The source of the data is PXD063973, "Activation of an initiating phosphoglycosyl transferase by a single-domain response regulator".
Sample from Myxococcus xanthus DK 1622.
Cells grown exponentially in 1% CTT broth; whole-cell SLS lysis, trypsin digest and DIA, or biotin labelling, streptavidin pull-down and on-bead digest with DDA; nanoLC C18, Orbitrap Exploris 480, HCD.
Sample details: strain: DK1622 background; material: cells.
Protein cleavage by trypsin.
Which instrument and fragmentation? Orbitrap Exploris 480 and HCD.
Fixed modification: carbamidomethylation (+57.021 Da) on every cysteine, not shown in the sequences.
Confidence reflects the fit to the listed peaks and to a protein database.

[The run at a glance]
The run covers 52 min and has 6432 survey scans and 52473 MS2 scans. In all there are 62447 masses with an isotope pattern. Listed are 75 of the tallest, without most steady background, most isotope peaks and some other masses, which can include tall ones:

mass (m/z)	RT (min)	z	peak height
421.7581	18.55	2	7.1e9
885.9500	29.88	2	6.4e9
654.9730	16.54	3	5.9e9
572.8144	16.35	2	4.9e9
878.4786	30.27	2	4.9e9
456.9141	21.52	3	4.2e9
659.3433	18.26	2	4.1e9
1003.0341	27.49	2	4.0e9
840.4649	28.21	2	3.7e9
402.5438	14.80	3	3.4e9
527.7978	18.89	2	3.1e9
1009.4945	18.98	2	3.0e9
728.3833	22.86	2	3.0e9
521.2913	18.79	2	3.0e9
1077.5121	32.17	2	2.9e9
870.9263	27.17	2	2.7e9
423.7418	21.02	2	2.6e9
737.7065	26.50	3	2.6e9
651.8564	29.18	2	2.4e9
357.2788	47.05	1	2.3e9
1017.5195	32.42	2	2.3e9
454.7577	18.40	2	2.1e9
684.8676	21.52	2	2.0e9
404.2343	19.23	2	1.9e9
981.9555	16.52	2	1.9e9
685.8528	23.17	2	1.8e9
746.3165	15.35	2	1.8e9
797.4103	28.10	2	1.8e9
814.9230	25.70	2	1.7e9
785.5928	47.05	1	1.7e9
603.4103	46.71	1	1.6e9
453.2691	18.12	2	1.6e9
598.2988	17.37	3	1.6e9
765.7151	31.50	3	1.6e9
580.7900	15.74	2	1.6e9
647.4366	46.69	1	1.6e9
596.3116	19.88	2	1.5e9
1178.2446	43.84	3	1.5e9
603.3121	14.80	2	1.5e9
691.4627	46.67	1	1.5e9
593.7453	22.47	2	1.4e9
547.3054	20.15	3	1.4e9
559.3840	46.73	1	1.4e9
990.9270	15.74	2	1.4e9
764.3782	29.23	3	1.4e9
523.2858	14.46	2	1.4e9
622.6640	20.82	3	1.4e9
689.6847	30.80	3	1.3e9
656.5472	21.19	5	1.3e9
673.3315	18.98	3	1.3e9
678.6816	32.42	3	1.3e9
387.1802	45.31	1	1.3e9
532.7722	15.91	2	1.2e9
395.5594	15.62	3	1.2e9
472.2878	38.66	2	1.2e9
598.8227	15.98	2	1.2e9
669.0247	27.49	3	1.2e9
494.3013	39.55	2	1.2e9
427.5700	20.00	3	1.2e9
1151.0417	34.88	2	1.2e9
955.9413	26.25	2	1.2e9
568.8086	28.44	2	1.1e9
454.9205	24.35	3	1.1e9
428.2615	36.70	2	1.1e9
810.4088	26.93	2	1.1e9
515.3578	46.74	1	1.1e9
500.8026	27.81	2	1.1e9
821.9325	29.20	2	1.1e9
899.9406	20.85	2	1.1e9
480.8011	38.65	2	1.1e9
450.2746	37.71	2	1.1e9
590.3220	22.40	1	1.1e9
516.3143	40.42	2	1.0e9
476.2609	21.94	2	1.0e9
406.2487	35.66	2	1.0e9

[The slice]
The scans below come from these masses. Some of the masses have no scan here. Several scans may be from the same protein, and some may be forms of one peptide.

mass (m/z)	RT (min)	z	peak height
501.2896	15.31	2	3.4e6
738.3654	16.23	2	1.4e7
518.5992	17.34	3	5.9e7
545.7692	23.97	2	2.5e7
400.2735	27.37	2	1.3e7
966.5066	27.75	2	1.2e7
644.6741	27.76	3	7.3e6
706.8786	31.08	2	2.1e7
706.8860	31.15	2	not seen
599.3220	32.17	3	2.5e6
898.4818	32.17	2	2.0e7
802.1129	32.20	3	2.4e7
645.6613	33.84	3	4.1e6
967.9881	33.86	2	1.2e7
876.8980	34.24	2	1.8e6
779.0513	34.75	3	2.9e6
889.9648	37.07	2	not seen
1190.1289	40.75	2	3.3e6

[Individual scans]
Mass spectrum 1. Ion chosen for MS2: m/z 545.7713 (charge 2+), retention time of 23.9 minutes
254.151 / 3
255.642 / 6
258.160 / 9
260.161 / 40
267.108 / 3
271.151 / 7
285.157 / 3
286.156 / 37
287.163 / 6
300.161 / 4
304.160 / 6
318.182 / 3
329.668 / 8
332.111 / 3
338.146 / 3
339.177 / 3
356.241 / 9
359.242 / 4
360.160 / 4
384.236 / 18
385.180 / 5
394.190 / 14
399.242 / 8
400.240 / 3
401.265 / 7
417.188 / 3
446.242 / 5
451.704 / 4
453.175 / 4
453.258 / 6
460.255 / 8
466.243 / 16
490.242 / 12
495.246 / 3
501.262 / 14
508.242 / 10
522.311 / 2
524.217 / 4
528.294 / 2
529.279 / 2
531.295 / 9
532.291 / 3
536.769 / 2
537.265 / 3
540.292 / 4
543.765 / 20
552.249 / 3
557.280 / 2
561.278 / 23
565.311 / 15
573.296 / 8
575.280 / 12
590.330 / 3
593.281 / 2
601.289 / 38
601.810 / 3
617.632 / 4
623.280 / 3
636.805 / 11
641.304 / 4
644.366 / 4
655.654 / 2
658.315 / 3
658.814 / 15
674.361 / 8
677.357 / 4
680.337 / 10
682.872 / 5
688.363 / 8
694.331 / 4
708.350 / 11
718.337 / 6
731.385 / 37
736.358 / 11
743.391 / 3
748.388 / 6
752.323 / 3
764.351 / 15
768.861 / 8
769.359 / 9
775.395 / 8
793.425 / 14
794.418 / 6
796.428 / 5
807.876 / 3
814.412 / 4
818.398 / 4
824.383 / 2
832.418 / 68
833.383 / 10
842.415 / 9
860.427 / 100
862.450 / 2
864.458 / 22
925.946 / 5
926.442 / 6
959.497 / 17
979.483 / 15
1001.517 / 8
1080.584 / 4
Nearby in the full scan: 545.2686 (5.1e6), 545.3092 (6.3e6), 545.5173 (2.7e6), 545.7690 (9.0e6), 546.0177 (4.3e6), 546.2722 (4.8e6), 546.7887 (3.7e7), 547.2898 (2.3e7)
Assignments: 304.160 = y2+; 490.242 = y3+; 561.278 = y4+; 674.361 = y5+; 731.385 = y6+; 860.427 = y7+; 959.497 = y8+; 360.160 = b3+; 842.415 = y7-H2O+; 536.769 = precursor-H2O++
Best candidate: MVEGLAWER
Confidence: secure
From: Peptidase, S1C (Protease Do) subfamily (MXAN_4433, Q1D419)

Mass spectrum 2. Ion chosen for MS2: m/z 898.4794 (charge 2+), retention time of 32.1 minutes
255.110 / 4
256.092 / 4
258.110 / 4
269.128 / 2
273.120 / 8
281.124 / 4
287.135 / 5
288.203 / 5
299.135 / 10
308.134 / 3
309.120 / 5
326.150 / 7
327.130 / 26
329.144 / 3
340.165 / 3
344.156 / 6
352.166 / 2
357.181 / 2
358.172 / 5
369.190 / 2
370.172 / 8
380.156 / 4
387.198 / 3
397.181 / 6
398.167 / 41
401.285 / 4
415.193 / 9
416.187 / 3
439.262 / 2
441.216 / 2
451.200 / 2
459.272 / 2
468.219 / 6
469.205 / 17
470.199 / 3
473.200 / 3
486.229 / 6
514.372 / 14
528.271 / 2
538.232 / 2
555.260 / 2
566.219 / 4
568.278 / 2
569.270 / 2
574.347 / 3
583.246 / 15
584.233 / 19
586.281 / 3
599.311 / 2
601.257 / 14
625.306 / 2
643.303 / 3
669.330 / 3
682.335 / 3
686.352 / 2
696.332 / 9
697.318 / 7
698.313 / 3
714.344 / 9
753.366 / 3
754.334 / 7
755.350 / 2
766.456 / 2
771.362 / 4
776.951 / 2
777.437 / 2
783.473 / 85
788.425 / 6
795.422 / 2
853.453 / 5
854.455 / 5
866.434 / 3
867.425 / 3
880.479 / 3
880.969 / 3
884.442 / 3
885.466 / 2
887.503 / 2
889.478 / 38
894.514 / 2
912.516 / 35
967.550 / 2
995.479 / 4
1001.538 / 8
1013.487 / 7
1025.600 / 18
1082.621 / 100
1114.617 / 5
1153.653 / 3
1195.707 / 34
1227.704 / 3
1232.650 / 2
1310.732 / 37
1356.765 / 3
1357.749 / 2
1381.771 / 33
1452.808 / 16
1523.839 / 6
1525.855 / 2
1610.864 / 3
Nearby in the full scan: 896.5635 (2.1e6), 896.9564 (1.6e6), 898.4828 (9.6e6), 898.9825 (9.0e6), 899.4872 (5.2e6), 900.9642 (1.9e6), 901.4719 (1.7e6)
Assignments: 288.203 = y2+; 401.285 = y3+; 514.372 = y4+; 783.473 = y7+; 912.516 = y8+; 1025.600 = y9+; 1082.621 = y10+; 1195.707 = y11+; 1310.732 = y12+; 1381.771 = y13+; 1452.808 = y14+; 1523.839 = y15+; 1610.864 = y16+; 273.120 = b3+; 344.156 = b4+; 415.193 = b5+; 486.229 = b6+; 601.257 = b7+; 714.344 = b8+; 771.362 = b9+; 884.442 = b10+; 1013.487 = b11+; 766.456 = y7-NH3+; 894.514 = y8-H2O+; 255.110 = b3-H2O+; 256.092 = b3-NH3+; 326.150 = b4-H2O+; 327.130 = b4-NH3+; 397.181 = b5-H2O+; 398.167 = b5-NH3+; 468.219 = b6-H2O+; 469.205 = b6-NH3+; 583.246 = b7-H2O+; 584.233 = b7-NH3+; 696.332 = b8-H2O+; 697.318 = b8-NH3+; 754.334 = b9-NH3+; 866.434 = b10-H2O+; 867.425 = b10-NH3+; 995.479 = b11-H2O+; 387.198 = a5+; 889.478 = precursor-H2O++; 258.110 = int(AAD); 287.135 = int(GSAA); 329.144 = int(AAAD)
Best candidate: QGSAAADIGLEPGDIILR
Confidence: secure
From: Peptidase, S1C (Protease Do) subfamily (MXAN_4433, Q1D419)

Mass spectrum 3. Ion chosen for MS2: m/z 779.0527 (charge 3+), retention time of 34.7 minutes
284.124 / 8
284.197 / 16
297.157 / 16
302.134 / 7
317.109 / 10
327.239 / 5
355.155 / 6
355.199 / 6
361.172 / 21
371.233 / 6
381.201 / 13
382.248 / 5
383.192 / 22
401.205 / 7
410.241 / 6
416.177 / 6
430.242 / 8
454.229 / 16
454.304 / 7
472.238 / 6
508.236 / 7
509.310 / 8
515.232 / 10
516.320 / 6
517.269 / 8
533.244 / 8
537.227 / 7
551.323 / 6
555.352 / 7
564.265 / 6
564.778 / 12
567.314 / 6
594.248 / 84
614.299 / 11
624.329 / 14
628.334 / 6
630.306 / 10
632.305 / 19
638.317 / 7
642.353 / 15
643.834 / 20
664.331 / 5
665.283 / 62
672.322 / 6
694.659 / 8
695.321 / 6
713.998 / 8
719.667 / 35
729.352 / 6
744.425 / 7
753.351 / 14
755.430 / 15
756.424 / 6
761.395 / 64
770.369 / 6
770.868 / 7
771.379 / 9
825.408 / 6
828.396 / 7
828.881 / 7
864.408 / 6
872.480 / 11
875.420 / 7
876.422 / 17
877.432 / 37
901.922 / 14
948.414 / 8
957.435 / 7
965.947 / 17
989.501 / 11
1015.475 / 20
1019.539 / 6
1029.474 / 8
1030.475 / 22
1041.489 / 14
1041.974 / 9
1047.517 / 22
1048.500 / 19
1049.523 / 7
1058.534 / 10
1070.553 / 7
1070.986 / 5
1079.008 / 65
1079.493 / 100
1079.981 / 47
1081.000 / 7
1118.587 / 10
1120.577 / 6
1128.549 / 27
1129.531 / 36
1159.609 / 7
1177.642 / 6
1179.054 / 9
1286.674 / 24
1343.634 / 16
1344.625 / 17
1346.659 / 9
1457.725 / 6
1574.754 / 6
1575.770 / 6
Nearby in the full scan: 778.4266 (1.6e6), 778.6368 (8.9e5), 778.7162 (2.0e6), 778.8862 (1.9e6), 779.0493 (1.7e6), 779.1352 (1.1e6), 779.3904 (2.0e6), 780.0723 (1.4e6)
Assignments: 430.242 = y4+; 517.269 = y5+; 664.331 = y6+; 761.395 = y7+; 381.201 = y7++; 876.422 = y8+; 989.501 = y9+; 1015.475 = b9+; 508.236 = b9++; 1128.549 = b10+; 564.778 = b10++; 638.317 = b11++; 1346.659 = b12+; 1574.754 = b14+; 371.233 = a3+; 1575.770 = b14+ 13C
Best candidate: LERVEADSDLFALDPFSPSAR
Confidence: probable
From: Radical SAM domain protein (MXAN_3456, Q1D6S0)

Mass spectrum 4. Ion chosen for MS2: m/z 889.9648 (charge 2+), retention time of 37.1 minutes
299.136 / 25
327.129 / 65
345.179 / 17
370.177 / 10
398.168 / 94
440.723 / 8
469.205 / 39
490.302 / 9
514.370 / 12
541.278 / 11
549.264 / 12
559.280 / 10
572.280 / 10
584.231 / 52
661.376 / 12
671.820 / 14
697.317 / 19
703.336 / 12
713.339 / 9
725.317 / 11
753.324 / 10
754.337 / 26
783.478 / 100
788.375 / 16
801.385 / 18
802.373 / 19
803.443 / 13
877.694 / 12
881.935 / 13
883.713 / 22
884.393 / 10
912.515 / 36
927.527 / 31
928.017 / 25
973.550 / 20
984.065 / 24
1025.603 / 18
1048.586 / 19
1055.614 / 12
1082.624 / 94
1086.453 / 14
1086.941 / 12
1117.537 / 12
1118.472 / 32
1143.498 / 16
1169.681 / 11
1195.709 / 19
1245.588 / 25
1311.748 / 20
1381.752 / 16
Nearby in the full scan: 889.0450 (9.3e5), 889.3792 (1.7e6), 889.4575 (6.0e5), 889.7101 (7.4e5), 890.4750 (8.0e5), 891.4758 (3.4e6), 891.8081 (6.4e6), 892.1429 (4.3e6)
Relative to scan 2, the neutral mass is about 17.03 Da lighter. Shared peaks include that scan's y4+, y7+, y8+, y9+, y10+ and y11+. Moved by the same mass: scan 2's b4+ to 327.129, b5+ to 398.168, b6+ to 469.205, b7+ to 584.231, b8+ to 697.317.
Assignments: 514.370 = y4+; 783.478 = y7+; 912.515 = y8+; 1025.603 = y9+; 1082.624 = y10+; 1195.709 = y11+; 327.129 = b4+; 398.168 = b5+; 469.205 = b6+; 584.231 = b7+; 697.317 = b8+; 754.337 = b9+; 299.136 = a4+
Best candidate: (-17.03)-QGSAAADIGLEPGDIILR
Confidence: secure
From: Peptidase, S1C (Protease Do) subfamily (MXAN_4433, Q1D419)

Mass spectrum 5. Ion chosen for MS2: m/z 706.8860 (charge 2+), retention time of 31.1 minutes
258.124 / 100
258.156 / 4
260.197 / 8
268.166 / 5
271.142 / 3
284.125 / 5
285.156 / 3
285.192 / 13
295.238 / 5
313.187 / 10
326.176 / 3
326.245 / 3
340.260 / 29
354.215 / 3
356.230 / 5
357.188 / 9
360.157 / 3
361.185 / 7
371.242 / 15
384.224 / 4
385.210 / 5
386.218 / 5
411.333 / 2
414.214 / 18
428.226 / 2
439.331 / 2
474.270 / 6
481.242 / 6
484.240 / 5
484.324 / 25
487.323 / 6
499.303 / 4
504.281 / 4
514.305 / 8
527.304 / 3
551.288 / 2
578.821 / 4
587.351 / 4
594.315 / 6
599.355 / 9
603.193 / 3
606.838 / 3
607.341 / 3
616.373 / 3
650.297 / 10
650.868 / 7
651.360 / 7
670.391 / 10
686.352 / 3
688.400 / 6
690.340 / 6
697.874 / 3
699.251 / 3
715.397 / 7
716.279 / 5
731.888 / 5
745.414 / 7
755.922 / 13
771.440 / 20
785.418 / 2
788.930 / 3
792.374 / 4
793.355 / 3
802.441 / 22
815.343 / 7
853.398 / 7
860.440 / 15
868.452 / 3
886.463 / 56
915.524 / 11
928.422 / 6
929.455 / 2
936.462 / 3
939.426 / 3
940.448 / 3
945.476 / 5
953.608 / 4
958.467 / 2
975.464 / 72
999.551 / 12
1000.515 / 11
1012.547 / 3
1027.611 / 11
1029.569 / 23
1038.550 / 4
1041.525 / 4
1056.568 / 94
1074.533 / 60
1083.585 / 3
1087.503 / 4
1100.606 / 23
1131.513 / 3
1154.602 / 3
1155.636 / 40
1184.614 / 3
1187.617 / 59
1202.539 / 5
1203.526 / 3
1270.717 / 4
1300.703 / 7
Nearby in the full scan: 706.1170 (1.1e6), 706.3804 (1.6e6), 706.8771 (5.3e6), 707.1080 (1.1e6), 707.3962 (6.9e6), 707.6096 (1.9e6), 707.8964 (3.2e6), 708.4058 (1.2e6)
Assignments: 371.242 = y3+; 484.324 = y4+; 599.355 = y5+; 670.391 = y6+; 771.440 = y7+; 386.218 = y7++; 886.463 = y8+; 999.551 = y9+; 1056.568 = y10+; 1155.636 = y11+; 258.124 = b2+; 357.188 = b3+; 414.214 = b4+; 527.304 = b5+; 354.215 = y3-NH3+; 868.452 = y8-H2O+; 1038.550 = y10-H2O+; 499.303 = a5+; 697.874 = precursor-H2O++; 385.210 = int(VGID)
Best candidate: AWVGIDTADLPVR
Confidence: probable
From: Peptidase, S1C (Protease Do) subfamily (MXAN_4433, Q1D419)

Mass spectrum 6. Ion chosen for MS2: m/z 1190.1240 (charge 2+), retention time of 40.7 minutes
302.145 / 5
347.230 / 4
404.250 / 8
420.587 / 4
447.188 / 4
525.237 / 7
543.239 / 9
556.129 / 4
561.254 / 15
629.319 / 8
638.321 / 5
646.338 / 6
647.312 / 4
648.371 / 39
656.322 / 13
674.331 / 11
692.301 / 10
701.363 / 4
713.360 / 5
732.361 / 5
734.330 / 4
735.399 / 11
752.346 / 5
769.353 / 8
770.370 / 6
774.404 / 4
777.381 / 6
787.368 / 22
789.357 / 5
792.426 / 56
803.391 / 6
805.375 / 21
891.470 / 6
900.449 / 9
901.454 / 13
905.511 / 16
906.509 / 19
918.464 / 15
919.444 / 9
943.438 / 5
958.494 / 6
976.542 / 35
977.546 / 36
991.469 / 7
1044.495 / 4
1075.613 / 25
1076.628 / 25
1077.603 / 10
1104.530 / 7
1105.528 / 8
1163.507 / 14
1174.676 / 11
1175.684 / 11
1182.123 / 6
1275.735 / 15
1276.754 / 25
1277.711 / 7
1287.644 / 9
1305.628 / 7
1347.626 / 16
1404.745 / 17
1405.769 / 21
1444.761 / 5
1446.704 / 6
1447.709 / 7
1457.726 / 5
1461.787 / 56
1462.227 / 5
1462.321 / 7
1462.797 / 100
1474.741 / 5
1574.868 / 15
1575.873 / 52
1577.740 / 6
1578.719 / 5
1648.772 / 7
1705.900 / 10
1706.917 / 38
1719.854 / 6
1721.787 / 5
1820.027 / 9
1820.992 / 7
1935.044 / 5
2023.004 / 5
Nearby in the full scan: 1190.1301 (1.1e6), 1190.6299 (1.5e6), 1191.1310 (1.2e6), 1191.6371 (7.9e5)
Assignments: 347.230 = y3+; 404.250 = y4+; 648.371 = y6+; 735.399 = y7+; 792.426 = y8+; 905.511 = y9+; 976.542 = y10+; 1075.613 = y11+; 1174.676 = y12+; 1275.735 = y13+; 1404.745 = y14+; 1461.787 = y15+; 1574.868 = y16+; 1705.900 = y17+; 561.254 = b6+; 674.331 = b7+; 805.375 = b8+; 918.464 = b9+; 1104.530 = b11+; 1474.741 = b15+; 774.404 = y8-H2O+; 1444.761 = y15-NH3+; 543.239 = b6-H2O+; 656.322 = b7-H2O+; 787.368 = b8-H2O+; 900.449 = b9-H2O+; 646.338 = a7+; 777.381 = a8+; 447.188 = int(SDLM); 906.509 = y9+ 13C; 977.546 = y10+ 13C; 1105.528 = b11+ 13C; 1175.684 = y12+ 13C
Best candidate: LGTSSDLMIGETVVAIGSPFGLSK
Confidence: secure
From: Peptidase, S1C (Protease Do) subfamily (MXAN_4433, Q1D419)

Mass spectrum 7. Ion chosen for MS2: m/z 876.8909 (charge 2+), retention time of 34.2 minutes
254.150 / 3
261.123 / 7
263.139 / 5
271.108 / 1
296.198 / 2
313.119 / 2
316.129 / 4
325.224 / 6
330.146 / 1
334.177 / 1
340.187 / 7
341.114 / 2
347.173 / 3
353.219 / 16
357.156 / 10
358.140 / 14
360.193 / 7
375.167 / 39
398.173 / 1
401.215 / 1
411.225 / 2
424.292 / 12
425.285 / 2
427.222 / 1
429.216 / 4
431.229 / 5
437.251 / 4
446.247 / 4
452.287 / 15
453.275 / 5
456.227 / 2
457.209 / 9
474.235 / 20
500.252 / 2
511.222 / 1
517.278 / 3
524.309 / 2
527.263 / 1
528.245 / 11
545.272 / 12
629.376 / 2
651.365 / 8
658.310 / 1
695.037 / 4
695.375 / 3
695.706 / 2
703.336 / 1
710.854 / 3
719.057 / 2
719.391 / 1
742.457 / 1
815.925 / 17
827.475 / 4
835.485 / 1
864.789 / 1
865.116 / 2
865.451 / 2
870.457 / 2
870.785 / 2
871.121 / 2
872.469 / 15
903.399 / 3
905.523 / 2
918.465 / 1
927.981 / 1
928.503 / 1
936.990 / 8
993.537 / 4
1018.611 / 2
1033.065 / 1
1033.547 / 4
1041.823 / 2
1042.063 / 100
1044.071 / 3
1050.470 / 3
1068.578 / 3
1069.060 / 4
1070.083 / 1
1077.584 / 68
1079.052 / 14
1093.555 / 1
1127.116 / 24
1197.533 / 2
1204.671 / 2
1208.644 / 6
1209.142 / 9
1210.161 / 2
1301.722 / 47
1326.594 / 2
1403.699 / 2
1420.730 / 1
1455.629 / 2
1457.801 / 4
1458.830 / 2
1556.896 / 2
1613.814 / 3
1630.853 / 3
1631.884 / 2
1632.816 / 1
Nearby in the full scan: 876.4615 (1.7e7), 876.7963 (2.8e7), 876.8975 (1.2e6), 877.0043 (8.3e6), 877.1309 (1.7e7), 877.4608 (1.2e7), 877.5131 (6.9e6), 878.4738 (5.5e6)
Assignments: 401.215 = y3+; 658.310 = y6+; 903.399 = y9+; 1050.470 = y10+; 1197.533 = y11+; 1326.594 = y12+; 1455.629 = y13+; 427.222 = b4+; 703.336 = b6+
Best candidate: SPLEEFFGGMGAEPER
Confidence: probable
From: Peptidase, S1C (Protease Do) subfamily (MXAN_4433, Q1D419)

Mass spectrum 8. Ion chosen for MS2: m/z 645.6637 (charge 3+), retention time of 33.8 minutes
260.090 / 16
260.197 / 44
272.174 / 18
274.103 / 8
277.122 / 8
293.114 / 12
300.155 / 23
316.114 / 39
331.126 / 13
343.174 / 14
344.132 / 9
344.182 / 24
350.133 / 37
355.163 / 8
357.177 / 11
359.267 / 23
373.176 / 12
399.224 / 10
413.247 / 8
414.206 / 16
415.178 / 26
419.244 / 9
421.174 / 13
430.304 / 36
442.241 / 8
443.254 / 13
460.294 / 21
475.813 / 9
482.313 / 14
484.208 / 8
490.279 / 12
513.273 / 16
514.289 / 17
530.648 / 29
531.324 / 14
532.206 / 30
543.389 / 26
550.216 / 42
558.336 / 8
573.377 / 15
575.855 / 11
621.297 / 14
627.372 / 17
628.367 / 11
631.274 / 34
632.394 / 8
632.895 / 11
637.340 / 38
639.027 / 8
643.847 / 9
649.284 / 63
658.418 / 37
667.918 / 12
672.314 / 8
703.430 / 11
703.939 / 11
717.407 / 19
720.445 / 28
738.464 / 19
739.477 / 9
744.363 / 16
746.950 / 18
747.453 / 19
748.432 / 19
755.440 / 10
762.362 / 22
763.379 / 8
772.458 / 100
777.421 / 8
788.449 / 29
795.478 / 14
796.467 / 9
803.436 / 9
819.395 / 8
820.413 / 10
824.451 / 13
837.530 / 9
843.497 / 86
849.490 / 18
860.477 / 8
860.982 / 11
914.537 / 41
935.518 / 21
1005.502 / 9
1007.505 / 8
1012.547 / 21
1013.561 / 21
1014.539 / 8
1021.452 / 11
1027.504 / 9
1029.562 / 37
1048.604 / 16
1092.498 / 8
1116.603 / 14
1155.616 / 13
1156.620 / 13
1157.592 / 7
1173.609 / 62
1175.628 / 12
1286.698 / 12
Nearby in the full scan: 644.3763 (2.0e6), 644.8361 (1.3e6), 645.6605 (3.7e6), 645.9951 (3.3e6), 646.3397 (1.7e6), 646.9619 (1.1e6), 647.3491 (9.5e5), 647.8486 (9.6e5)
Assignments: 260.197 = y2+; 359.267 = y3+; 430.304 = y4+; 543.389 = y5+; 658.418 = y6+; 772.458 = y7+; 843.497 = y8+; 914.537 = y9+; 1029.562 = y10+; 1116.603 = y11+; 1173.609 = y12+; 1286.698 = y13+; 643.847 = y13++; 350.133 = b3+; 421.174 = b4+; 550.216 = b5+; 649.284 = b6+; 762.362 = b7+; 819.395 = b8+; 1021.452 = b10+; 1092.498 = b11+; 755.440 = y7-NH3+; 413.247 = y8-H2O++; 1012.547 = y10-NH3+; 1155.616 = y12-H2O+; 532.206 = b5-H2O+; 631.274 = b6-H2O+; 744.363 = b7-H2O+; 260.090 = int(GSD); 274.103 = int(SDA); 300.155 = int(AEV); 316.114 = int(DAE); 331.126 = int(GSDA); 373.176 = int(IGSD); 399.224 = int(EVIG); 1156.620 = y12-H2O+ 13C
Best candidate: SFDAEVIGSDAANDLAVLK
Confidence: secure
From: Peptidase, S1C (Protease Do) subfamily (MXAN_4433, Q1D419)

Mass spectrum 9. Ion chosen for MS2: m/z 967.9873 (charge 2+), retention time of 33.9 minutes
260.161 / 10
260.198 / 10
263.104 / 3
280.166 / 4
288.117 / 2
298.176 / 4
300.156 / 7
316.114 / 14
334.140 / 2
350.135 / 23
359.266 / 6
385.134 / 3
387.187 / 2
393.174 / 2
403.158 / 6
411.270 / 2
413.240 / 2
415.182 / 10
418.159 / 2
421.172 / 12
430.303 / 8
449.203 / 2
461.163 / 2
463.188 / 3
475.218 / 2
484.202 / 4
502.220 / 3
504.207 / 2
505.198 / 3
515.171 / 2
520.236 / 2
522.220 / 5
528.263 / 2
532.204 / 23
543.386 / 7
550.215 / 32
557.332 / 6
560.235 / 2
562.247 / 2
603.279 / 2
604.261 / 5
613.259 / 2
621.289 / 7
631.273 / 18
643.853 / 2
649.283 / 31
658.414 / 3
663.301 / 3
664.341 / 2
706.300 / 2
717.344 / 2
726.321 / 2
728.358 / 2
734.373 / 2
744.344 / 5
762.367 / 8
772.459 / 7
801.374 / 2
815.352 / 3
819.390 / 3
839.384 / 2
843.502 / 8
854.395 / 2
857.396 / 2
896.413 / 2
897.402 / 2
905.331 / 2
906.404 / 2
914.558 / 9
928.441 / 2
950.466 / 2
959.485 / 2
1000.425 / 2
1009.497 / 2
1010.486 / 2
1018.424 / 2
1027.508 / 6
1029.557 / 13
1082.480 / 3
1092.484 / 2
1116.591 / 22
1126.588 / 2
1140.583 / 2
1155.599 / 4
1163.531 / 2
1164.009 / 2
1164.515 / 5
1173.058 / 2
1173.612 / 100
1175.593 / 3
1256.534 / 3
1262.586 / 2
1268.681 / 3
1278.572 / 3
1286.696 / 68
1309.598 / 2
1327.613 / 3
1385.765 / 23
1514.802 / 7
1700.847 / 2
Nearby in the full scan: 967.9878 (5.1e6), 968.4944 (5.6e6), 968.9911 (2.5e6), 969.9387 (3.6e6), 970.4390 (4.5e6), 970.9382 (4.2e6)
The same neutral mass as scan 8, at another charge and at about the same time. The peaks in common include that scan's y6+, y7+, y8+, y10+, y11+, y12+, y13+ and y13++.
Assignments: 260.198 = y2+; 359.266 = y3+; 430.303 = y4+; 543.386 = y5+; 658.414 = y6+; 772.459 = y7+; 843.502 = y8+; 1029.557 = y10+; 1116.591 = y11+; 1173.612 = y12+; 1286.696 = y13+; 643.853 = y13++; 1385.765 = y14+; 1514.802 = y15+; 350.135 = b3+; 421.172 = b4+; 550.215 = b5+; 649.283 = b6+; 762.367 = b7+; 819.390 = b8+; 1092.484 = b11+; 1163.531 = b12+; 1155.599 = y12-H2O+; 1268.681 = y13-H2O+; 403.158 = b4-H2O+; 532.204 = b5-H2O+; 631.273 = b6-H2O+; 801.374 = b8-H2O+; 393.174 = a4+; 522.220 = a5+; 621.289 = a6+; 734.373 = a7+; 959.485 = precursor-NH3++; 263.104 = int(FD); 300.156 = int(AEV); 316.114 = int(DAE); 334.140 = int(FDA); 413.240 = int(AEVI); 415.182 = int(DAEV)
Best candidate: SFDAEVIGSDAANDLAVLK
Confidence: secure
From: Peptidase, S1C (Protease Do) subfamily (MXAN_4433, Q1D419)

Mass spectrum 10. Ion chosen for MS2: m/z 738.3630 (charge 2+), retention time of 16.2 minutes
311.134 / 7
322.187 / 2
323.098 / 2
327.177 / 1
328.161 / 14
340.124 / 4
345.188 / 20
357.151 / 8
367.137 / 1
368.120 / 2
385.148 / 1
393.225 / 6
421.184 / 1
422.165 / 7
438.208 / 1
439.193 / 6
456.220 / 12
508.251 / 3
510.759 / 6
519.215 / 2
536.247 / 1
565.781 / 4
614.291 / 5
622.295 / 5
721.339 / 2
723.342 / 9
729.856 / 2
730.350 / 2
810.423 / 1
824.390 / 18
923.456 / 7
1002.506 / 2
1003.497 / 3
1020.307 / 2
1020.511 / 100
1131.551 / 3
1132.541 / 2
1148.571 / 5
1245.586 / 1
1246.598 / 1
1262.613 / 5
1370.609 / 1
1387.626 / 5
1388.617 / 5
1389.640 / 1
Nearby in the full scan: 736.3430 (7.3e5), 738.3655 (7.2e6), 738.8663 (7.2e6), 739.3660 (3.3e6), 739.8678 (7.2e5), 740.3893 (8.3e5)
Assignments: 322.187 = y2+; 393.225 = y3+; 508.251 = y4+; 622.295 = y5+; 723.342 = y6+; 824.390 = y7+; 923.456 = y8+; 1020.511 = y9+; 510.759 = y9++; 1148.571 = y10+; 1262.613 = y11+; 328.161 = b3+; 456.220 = b4+; 1002.506 = y9-H2O+; 1131.551 = y10-NH3+; 565.781 = y10-H2O++; 1245.586 = y11-NH3+; 311.134 = b3-NH3+; 438.208 = b4-H2O+; 439.193 = b4-NH3+; 536.247 = b5-NH3+; 729.856 = precursor-NH3++; 357.151 = int(NNQ); 1246.598 = y11-NH3+ 13C
Best candidate: VNNQPVTTNDAFR
Confidence: secure
From: Peptidase, S1C (Protease Do) subfamily (MXAN_4433, Q1D419)

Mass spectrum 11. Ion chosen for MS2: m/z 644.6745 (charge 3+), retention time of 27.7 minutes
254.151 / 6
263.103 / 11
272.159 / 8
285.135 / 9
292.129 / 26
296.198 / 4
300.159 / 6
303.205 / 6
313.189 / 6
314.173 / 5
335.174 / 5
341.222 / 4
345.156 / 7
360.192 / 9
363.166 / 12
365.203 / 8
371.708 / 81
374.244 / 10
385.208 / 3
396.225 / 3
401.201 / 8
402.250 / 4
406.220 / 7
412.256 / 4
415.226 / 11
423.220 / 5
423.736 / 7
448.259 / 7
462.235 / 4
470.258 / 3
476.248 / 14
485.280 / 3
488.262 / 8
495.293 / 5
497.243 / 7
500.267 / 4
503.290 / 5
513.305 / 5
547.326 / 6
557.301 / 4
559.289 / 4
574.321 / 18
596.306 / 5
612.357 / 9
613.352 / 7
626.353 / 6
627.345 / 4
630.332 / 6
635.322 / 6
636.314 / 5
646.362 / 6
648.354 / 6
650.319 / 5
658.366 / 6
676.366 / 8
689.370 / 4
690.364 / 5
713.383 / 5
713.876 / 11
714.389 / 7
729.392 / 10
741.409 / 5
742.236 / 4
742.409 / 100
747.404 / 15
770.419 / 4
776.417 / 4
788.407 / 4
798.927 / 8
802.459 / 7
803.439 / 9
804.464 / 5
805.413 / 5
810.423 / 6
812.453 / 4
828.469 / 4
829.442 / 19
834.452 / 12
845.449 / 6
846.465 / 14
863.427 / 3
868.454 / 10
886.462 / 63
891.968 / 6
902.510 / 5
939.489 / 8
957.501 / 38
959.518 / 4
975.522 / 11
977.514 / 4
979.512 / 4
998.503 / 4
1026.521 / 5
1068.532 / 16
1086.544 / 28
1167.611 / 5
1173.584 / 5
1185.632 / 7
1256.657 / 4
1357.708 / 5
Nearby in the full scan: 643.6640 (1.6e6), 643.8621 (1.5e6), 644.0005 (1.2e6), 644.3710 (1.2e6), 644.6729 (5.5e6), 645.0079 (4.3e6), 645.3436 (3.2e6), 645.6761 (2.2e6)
Assignments: 303.205 = y3+; 374.244 = y4+; 503.290 = y5+; 574.321 = y6+; 742.409 = y8+; 371.708 = y8++; 829.442 = y9+; 415.226 = y9++; 886.462 = y10+; 957.501 = y11+; 1086.544 = y12+; 1185.632 = y13+; 1256.657 = y14+; 1357.708 = y15+; 292.129 = b3+; 363.166 = b4+; 476.248 = b5+; 676.366 = b7+; 747.404 = b8+; 846.465 = b9+; 975.522 = b10+; 485.280 = y5-H2O+; 627.345 = y7-H2O+; 314.173 = y7-H2O++; 406.220 = y9-H2O++; 868.454 = y10-H2O+; 939.489 = y11-H2O+; 1068.532 = y12-H2O+; 1167.611 = y13-H2O+; 776.417 = y17-H2O++; 345.156 = b4-H2O+; 557.301 = b6-H2O+; 658.366 = b7-H2O+; 729.392 = b8-H2O+; 828.469 = b9-H2O+; 335.174 = a4+; 448.259 = a5+; 254.151 = int(VTA-H2O); 272.159 = int(VTA); 401.201 = int(TAVE)
Best candidate: AYGALVTAVEAGSPAAEAGVK
Confidence: secure
From: Peptidase, S1C (Protease Do) subfamily (MXAN_4433, Q1D419)

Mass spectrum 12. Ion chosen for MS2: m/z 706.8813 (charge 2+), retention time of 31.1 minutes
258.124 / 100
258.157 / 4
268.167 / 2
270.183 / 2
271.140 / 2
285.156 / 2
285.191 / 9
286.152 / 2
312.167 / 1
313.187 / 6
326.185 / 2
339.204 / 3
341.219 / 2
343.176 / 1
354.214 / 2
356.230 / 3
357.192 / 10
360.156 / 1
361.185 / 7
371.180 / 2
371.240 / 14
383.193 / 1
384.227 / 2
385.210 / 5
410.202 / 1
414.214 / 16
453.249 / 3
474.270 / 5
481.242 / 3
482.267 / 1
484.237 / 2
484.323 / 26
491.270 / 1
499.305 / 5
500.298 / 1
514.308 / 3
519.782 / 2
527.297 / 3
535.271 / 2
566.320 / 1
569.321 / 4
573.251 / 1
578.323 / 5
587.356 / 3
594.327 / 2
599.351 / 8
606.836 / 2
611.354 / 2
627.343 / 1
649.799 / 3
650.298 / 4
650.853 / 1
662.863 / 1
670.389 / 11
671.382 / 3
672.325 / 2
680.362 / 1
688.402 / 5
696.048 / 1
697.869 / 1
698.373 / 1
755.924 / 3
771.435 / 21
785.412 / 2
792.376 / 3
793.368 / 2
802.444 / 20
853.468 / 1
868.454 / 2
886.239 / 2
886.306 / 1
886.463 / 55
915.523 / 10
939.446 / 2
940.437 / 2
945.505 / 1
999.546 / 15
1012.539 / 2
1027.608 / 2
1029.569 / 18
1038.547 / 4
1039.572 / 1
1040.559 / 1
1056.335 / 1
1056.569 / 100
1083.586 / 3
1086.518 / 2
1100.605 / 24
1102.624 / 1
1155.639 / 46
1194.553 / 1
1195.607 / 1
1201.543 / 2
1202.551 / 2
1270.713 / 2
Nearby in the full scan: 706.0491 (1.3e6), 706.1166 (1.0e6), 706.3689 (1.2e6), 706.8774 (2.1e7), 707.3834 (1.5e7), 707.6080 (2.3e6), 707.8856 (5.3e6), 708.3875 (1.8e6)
Same precursor as scan 5 and at about the same time. Recurring here: scan 5's y4+, y5+, y6+, y7+, y8+, y9+, y10+ and y11+.
Assignments: 371.240 = y3+; 484.323 = y4+; 599.351 = y5+; 670.389 = y6+; 771.435 = y7+; 886.463 = y8+; 999.546 = y9+; 1056.569 = y10+; 1155.639 = y11+; 578.323 = y11++; 258.124 = b2+; 357.192 = b3+; 414.214 = b4+; 527.297 = b5+; 354.214 = y3-NH3+; 868.454 = y8-H2O+; 491.270 = y9-H2O++; 519.782 = y10-H2O++; 569.321 = y11-H2O++; 499.305 = a5+; 697.869 = precursor-H2O++; 698.373 = precursor-NH3++; 270.183 = int(VGI); 286.152 = int(WV); 343.176 = int(WVG); 385.210 = int(VGID)
Best candidate: AWVGIDTADLPVR
Confidence: secure
From: Peptidase, S1C (Protease Do) subfamily (MXAN_4433, Q1D419)

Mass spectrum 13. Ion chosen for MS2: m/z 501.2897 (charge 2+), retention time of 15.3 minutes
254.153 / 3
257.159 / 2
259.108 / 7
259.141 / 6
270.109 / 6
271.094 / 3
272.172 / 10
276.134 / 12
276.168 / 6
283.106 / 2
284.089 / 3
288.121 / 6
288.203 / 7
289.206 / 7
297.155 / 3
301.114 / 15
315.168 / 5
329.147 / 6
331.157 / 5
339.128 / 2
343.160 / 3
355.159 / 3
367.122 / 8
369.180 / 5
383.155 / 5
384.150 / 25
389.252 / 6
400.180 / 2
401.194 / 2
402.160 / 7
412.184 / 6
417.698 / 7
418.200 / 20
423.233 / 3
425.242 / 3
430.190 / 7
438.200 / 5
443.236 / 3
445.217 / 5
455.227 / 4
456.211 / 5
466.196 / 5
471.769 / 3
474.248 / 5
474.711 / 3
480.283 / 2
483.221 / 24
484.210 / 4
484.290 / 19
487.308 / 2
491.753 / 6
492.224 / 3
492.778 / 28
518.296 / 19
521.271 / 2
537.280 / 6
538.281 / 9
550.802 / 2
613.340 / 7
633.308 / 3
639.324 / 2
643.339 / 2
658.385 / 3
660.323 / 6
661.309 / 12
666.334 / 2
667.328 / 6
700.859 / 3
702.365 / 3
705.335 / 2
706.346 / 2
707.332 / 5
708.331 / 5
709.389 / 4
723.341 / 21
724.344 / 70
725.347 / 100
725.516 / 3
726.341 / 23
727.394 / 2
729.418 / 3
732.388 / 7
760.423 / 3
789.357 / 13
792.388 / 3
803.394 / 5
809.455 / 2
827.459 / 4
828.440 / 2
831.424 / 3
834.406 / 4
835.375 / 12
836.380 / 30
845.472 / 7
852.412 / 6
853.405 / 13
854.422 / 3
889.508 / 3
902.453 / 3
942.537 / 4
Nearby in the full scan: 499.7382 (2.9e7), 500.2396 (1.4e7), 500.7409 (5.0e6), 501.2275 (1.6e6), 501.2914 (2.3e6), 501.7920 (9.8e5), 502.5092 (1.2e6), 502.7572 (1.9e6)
Assignments: 276.168 = y2+; 389.252 = y3+; 518.296 = y4+; 732.388 = y6+; 845.472 = y7+; 423.233 = y7++; 484.290 = b4+; 613.340 = b5+; 827.459 = b7+; 259.141 = y2-NH3+; 828.440 = y7-NH3+; 709.389 = b6-NH3+; 809.455 = b7-H2O+; 492.778 = precursor-NH3++
Best candidate: RIVDELTR
Confidence: secure
From: Peptidase, S1C (Protease Do) subfamily (MXAN_4433, Q1D419)

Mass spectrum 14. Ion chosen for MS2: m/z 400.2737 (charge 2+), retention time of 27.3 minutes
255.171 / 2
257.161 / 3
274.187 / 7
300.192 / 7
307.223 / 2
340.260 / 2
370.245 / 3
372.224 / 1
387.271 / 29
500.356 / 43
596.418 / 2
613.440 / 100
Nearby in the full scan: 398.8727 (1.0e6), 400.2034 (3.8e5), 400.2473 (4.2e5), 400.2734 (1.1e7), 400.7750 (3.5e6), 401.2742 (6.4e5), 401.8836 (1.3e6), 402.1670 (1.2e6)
Assignments: 274.187 = y2+; 387.271 = y3+; 500.356 = y4+; 613.440 = y5+; 307.223 = y5++; 300.192 = b3+; 257.161 = y2-NH3+; 370.245 = y3-NH3+; 596.418 = y5-NH3+; 340.260 = int(LLL)
Best candidate: SVLLLVR
Confidence: secure
From: Peptidase, S1C (Protease Do) subfamily (MXAN_4433, Q1D419)

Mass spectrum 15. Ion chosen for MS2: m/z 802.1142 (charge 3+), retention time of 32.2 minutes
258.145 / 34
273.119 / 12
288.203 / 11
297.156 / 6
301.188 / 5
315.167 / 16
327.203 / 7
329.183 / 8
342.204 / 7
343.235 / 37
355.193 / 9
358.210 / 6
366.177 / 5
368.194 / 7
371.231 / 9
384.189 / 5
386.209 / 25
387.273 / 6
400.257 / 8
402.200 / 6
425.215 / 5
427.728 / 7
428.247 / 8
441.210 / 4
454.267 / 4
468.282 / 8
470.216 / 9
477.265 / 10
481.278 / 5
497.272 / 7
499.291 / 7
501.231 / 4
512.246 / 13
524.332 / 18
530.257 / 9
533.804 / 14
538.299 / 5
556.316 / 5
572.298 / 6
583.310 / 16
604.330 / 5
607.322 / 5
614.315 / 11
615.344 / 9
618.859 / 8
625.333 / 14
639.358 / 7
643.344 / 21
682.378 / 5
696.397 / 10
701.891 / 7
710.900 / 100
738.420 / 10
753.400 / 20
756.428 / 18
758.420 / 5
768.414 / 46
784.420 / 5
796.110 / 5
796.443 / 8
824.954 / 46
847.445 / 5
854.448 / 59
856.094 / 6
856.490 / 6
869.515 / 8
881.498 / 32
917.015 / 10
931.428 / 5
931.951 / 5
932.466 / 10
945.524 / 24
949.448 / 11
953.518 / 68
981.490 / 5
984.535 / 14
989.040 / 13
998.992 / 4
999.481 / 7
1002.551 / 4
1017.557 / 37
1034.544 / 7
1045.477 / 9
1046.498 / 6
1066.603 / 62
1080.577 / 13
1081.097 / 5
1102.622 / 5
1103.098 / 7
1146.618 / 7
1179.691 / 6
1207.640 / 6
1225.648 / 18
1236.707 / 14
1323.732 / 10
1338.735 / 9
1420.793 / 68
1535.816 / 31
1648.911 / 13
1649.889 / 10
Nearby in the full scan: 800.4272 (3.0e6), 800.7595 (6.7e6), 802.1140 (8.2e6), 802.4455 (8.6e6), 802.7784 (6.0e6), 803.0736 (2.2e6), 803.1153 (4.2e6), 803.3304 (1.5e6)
Assignments: 288.203 = y2+; 387.273 = y3+; 524.332 = y4+; 639.358 = y5+; 753.400 = y6+; 854.448 = y7+; 427.728 = y7++; 953.518 = y8+; 477.265 = y8++; 1066.603 = y9+; 533.804 = y9++; 1179.691 = y10+; 1236.707 = y11+; 618.859 = y11++; 1323.732 = y12+; 1420.793 = y13+; 710.900 = y13++; 1535.816 = y14+; 768.414 = y14++; 1648.911 = y15+; 824.954 = y15++; 881.498 = y16++; 917.015 = y17++; 945.524 = y18++; 989.040 = y19++; 1017.557 = y20++; 1102.622 = y22++; 258.145 = b3+; 371.231 = b4+; 428.247 = b5+; 572.298 = b7+; 643.344 = b8+; 756.428 = b9+; 869.515 = b10+; 984.535 = b11+; 1225.648 = b14+; 1338.735 = b15+; 368.194 = y6-H2O++; 701.891 = y13-H2O++; 497.272 = b6-H2O+; 625.333 = b8-H2O+; 738.420 = b9-H2O+; 1207.640 = b14-H2O+; 343.235 = a4+; 400.257 = a5+; 615.344 = a8+; 796.110 = precursor-H2O+++; 796.443 = precursor-NH3+++; 273.119 = int(GSGA); 297.156 = int(VTN-H2O); 315.167 = int(VTN); 329.183 = int(SGAI); 342.204 = int(IID); 468.282 = int(PSGII)
Best candidate: ISGLGSGAIIDPSGIIVTNDHVIR
Confidence: secure
From: Peptidase, S1C (Protease Do) subfamily (MXAN_4433, Q1D419)

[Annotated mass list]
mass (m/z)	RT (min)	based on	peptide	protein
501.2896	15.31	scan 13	RIVDELTR	Peptidase, S1C (Protease Do) subfamily (Q1D419)
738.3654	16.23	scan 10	VNNQPVTTNDAFR	Peptidase, S1C (Protease Do) subfamily (Q1D419)
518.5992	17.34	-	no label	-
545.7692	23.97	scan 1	MVEGLAWER	Peptidase, S1C (Protease Do) subfamily (Q1D419)
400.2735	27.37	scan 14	SVLLLVR	Peptidase, S1C (Protease Do) subfamily (Q1D419)
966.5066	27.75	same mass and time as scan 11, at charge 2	AYGALVTAVEAGSPAAEAGVK	Peptidase, S1C (Protease Do) subfamily (Q1D419)
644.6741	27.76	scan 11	AYGALVTAVEAGSPAAEAGVK	Peptidase, S1C (Protease Do) subfamily (Q1D419)
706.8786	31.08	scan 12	AWVGIDTADLPVR	Peptidase, S1C (Protease Do) subfamily (Q1D419)
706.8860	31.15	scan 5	AWVGIDTADLPVR	Peptidase, S1C (Protease Do) subfamily (Q1D419)
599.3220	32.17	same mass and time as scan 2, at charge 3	QGSAAADIGLEPGDIILR	Peptidase, S1C (Protease Do) subfamily (Q1D419)
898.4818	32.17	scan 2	QGSAAADIGLEPGDIILR	Peptidase, S1C (Protease Do) subfamily (Q1D419)
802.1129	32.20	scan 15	ISGLGSGAIIDPSGIIVTNDHVIR	Peptidase, S1C (Protease Do) subfamily (Q1D419)
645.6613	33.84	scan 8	SFDAEVIGSDAANDLAVLK	Peptidase, S1C (Protease Do) subfamily (Q1D419)
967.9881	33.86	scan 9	SFDAEVIGSDAANDLAVLK	Peptidase, S1C (Protease Do) subfamily (Q1D419)
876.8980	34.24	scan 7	SPLEEFFGGMGAEPER	Peptidase, S1C (Protease Do) subfamily (Q1D419)
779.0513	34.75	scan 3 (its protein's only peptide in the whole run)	LERVEADSDLFALDPFSPSAR	Radical SAM domain protein (Q1D6S0) (rests on one peptide)
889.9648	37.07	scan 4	(-17.03)-QGSAAADIGLEPGDIILR	Peptidase, S1C (Protease Do) subfamily (Q1D419)
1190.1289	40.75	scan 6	LGTSSDLMIGETVVAIGSPFGLSK	Peptidase, S1C (Protease Do) subfamily (Q1D419)

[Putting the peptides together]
- Scans 1, 2, 4, 5, 6, 7, 8, 9, 10, 11, 12, 13, 14 and 15: 11 peptides of Peptidase, S1C (Protease Do) subfamily (MXAN_4433, Q1D419). These scans cover residues 61-76, 79-102, 116-134, 146-169, 242-249, 256-268, 278-298, 354-362, 381-411 and 422-428 of its 448 residues.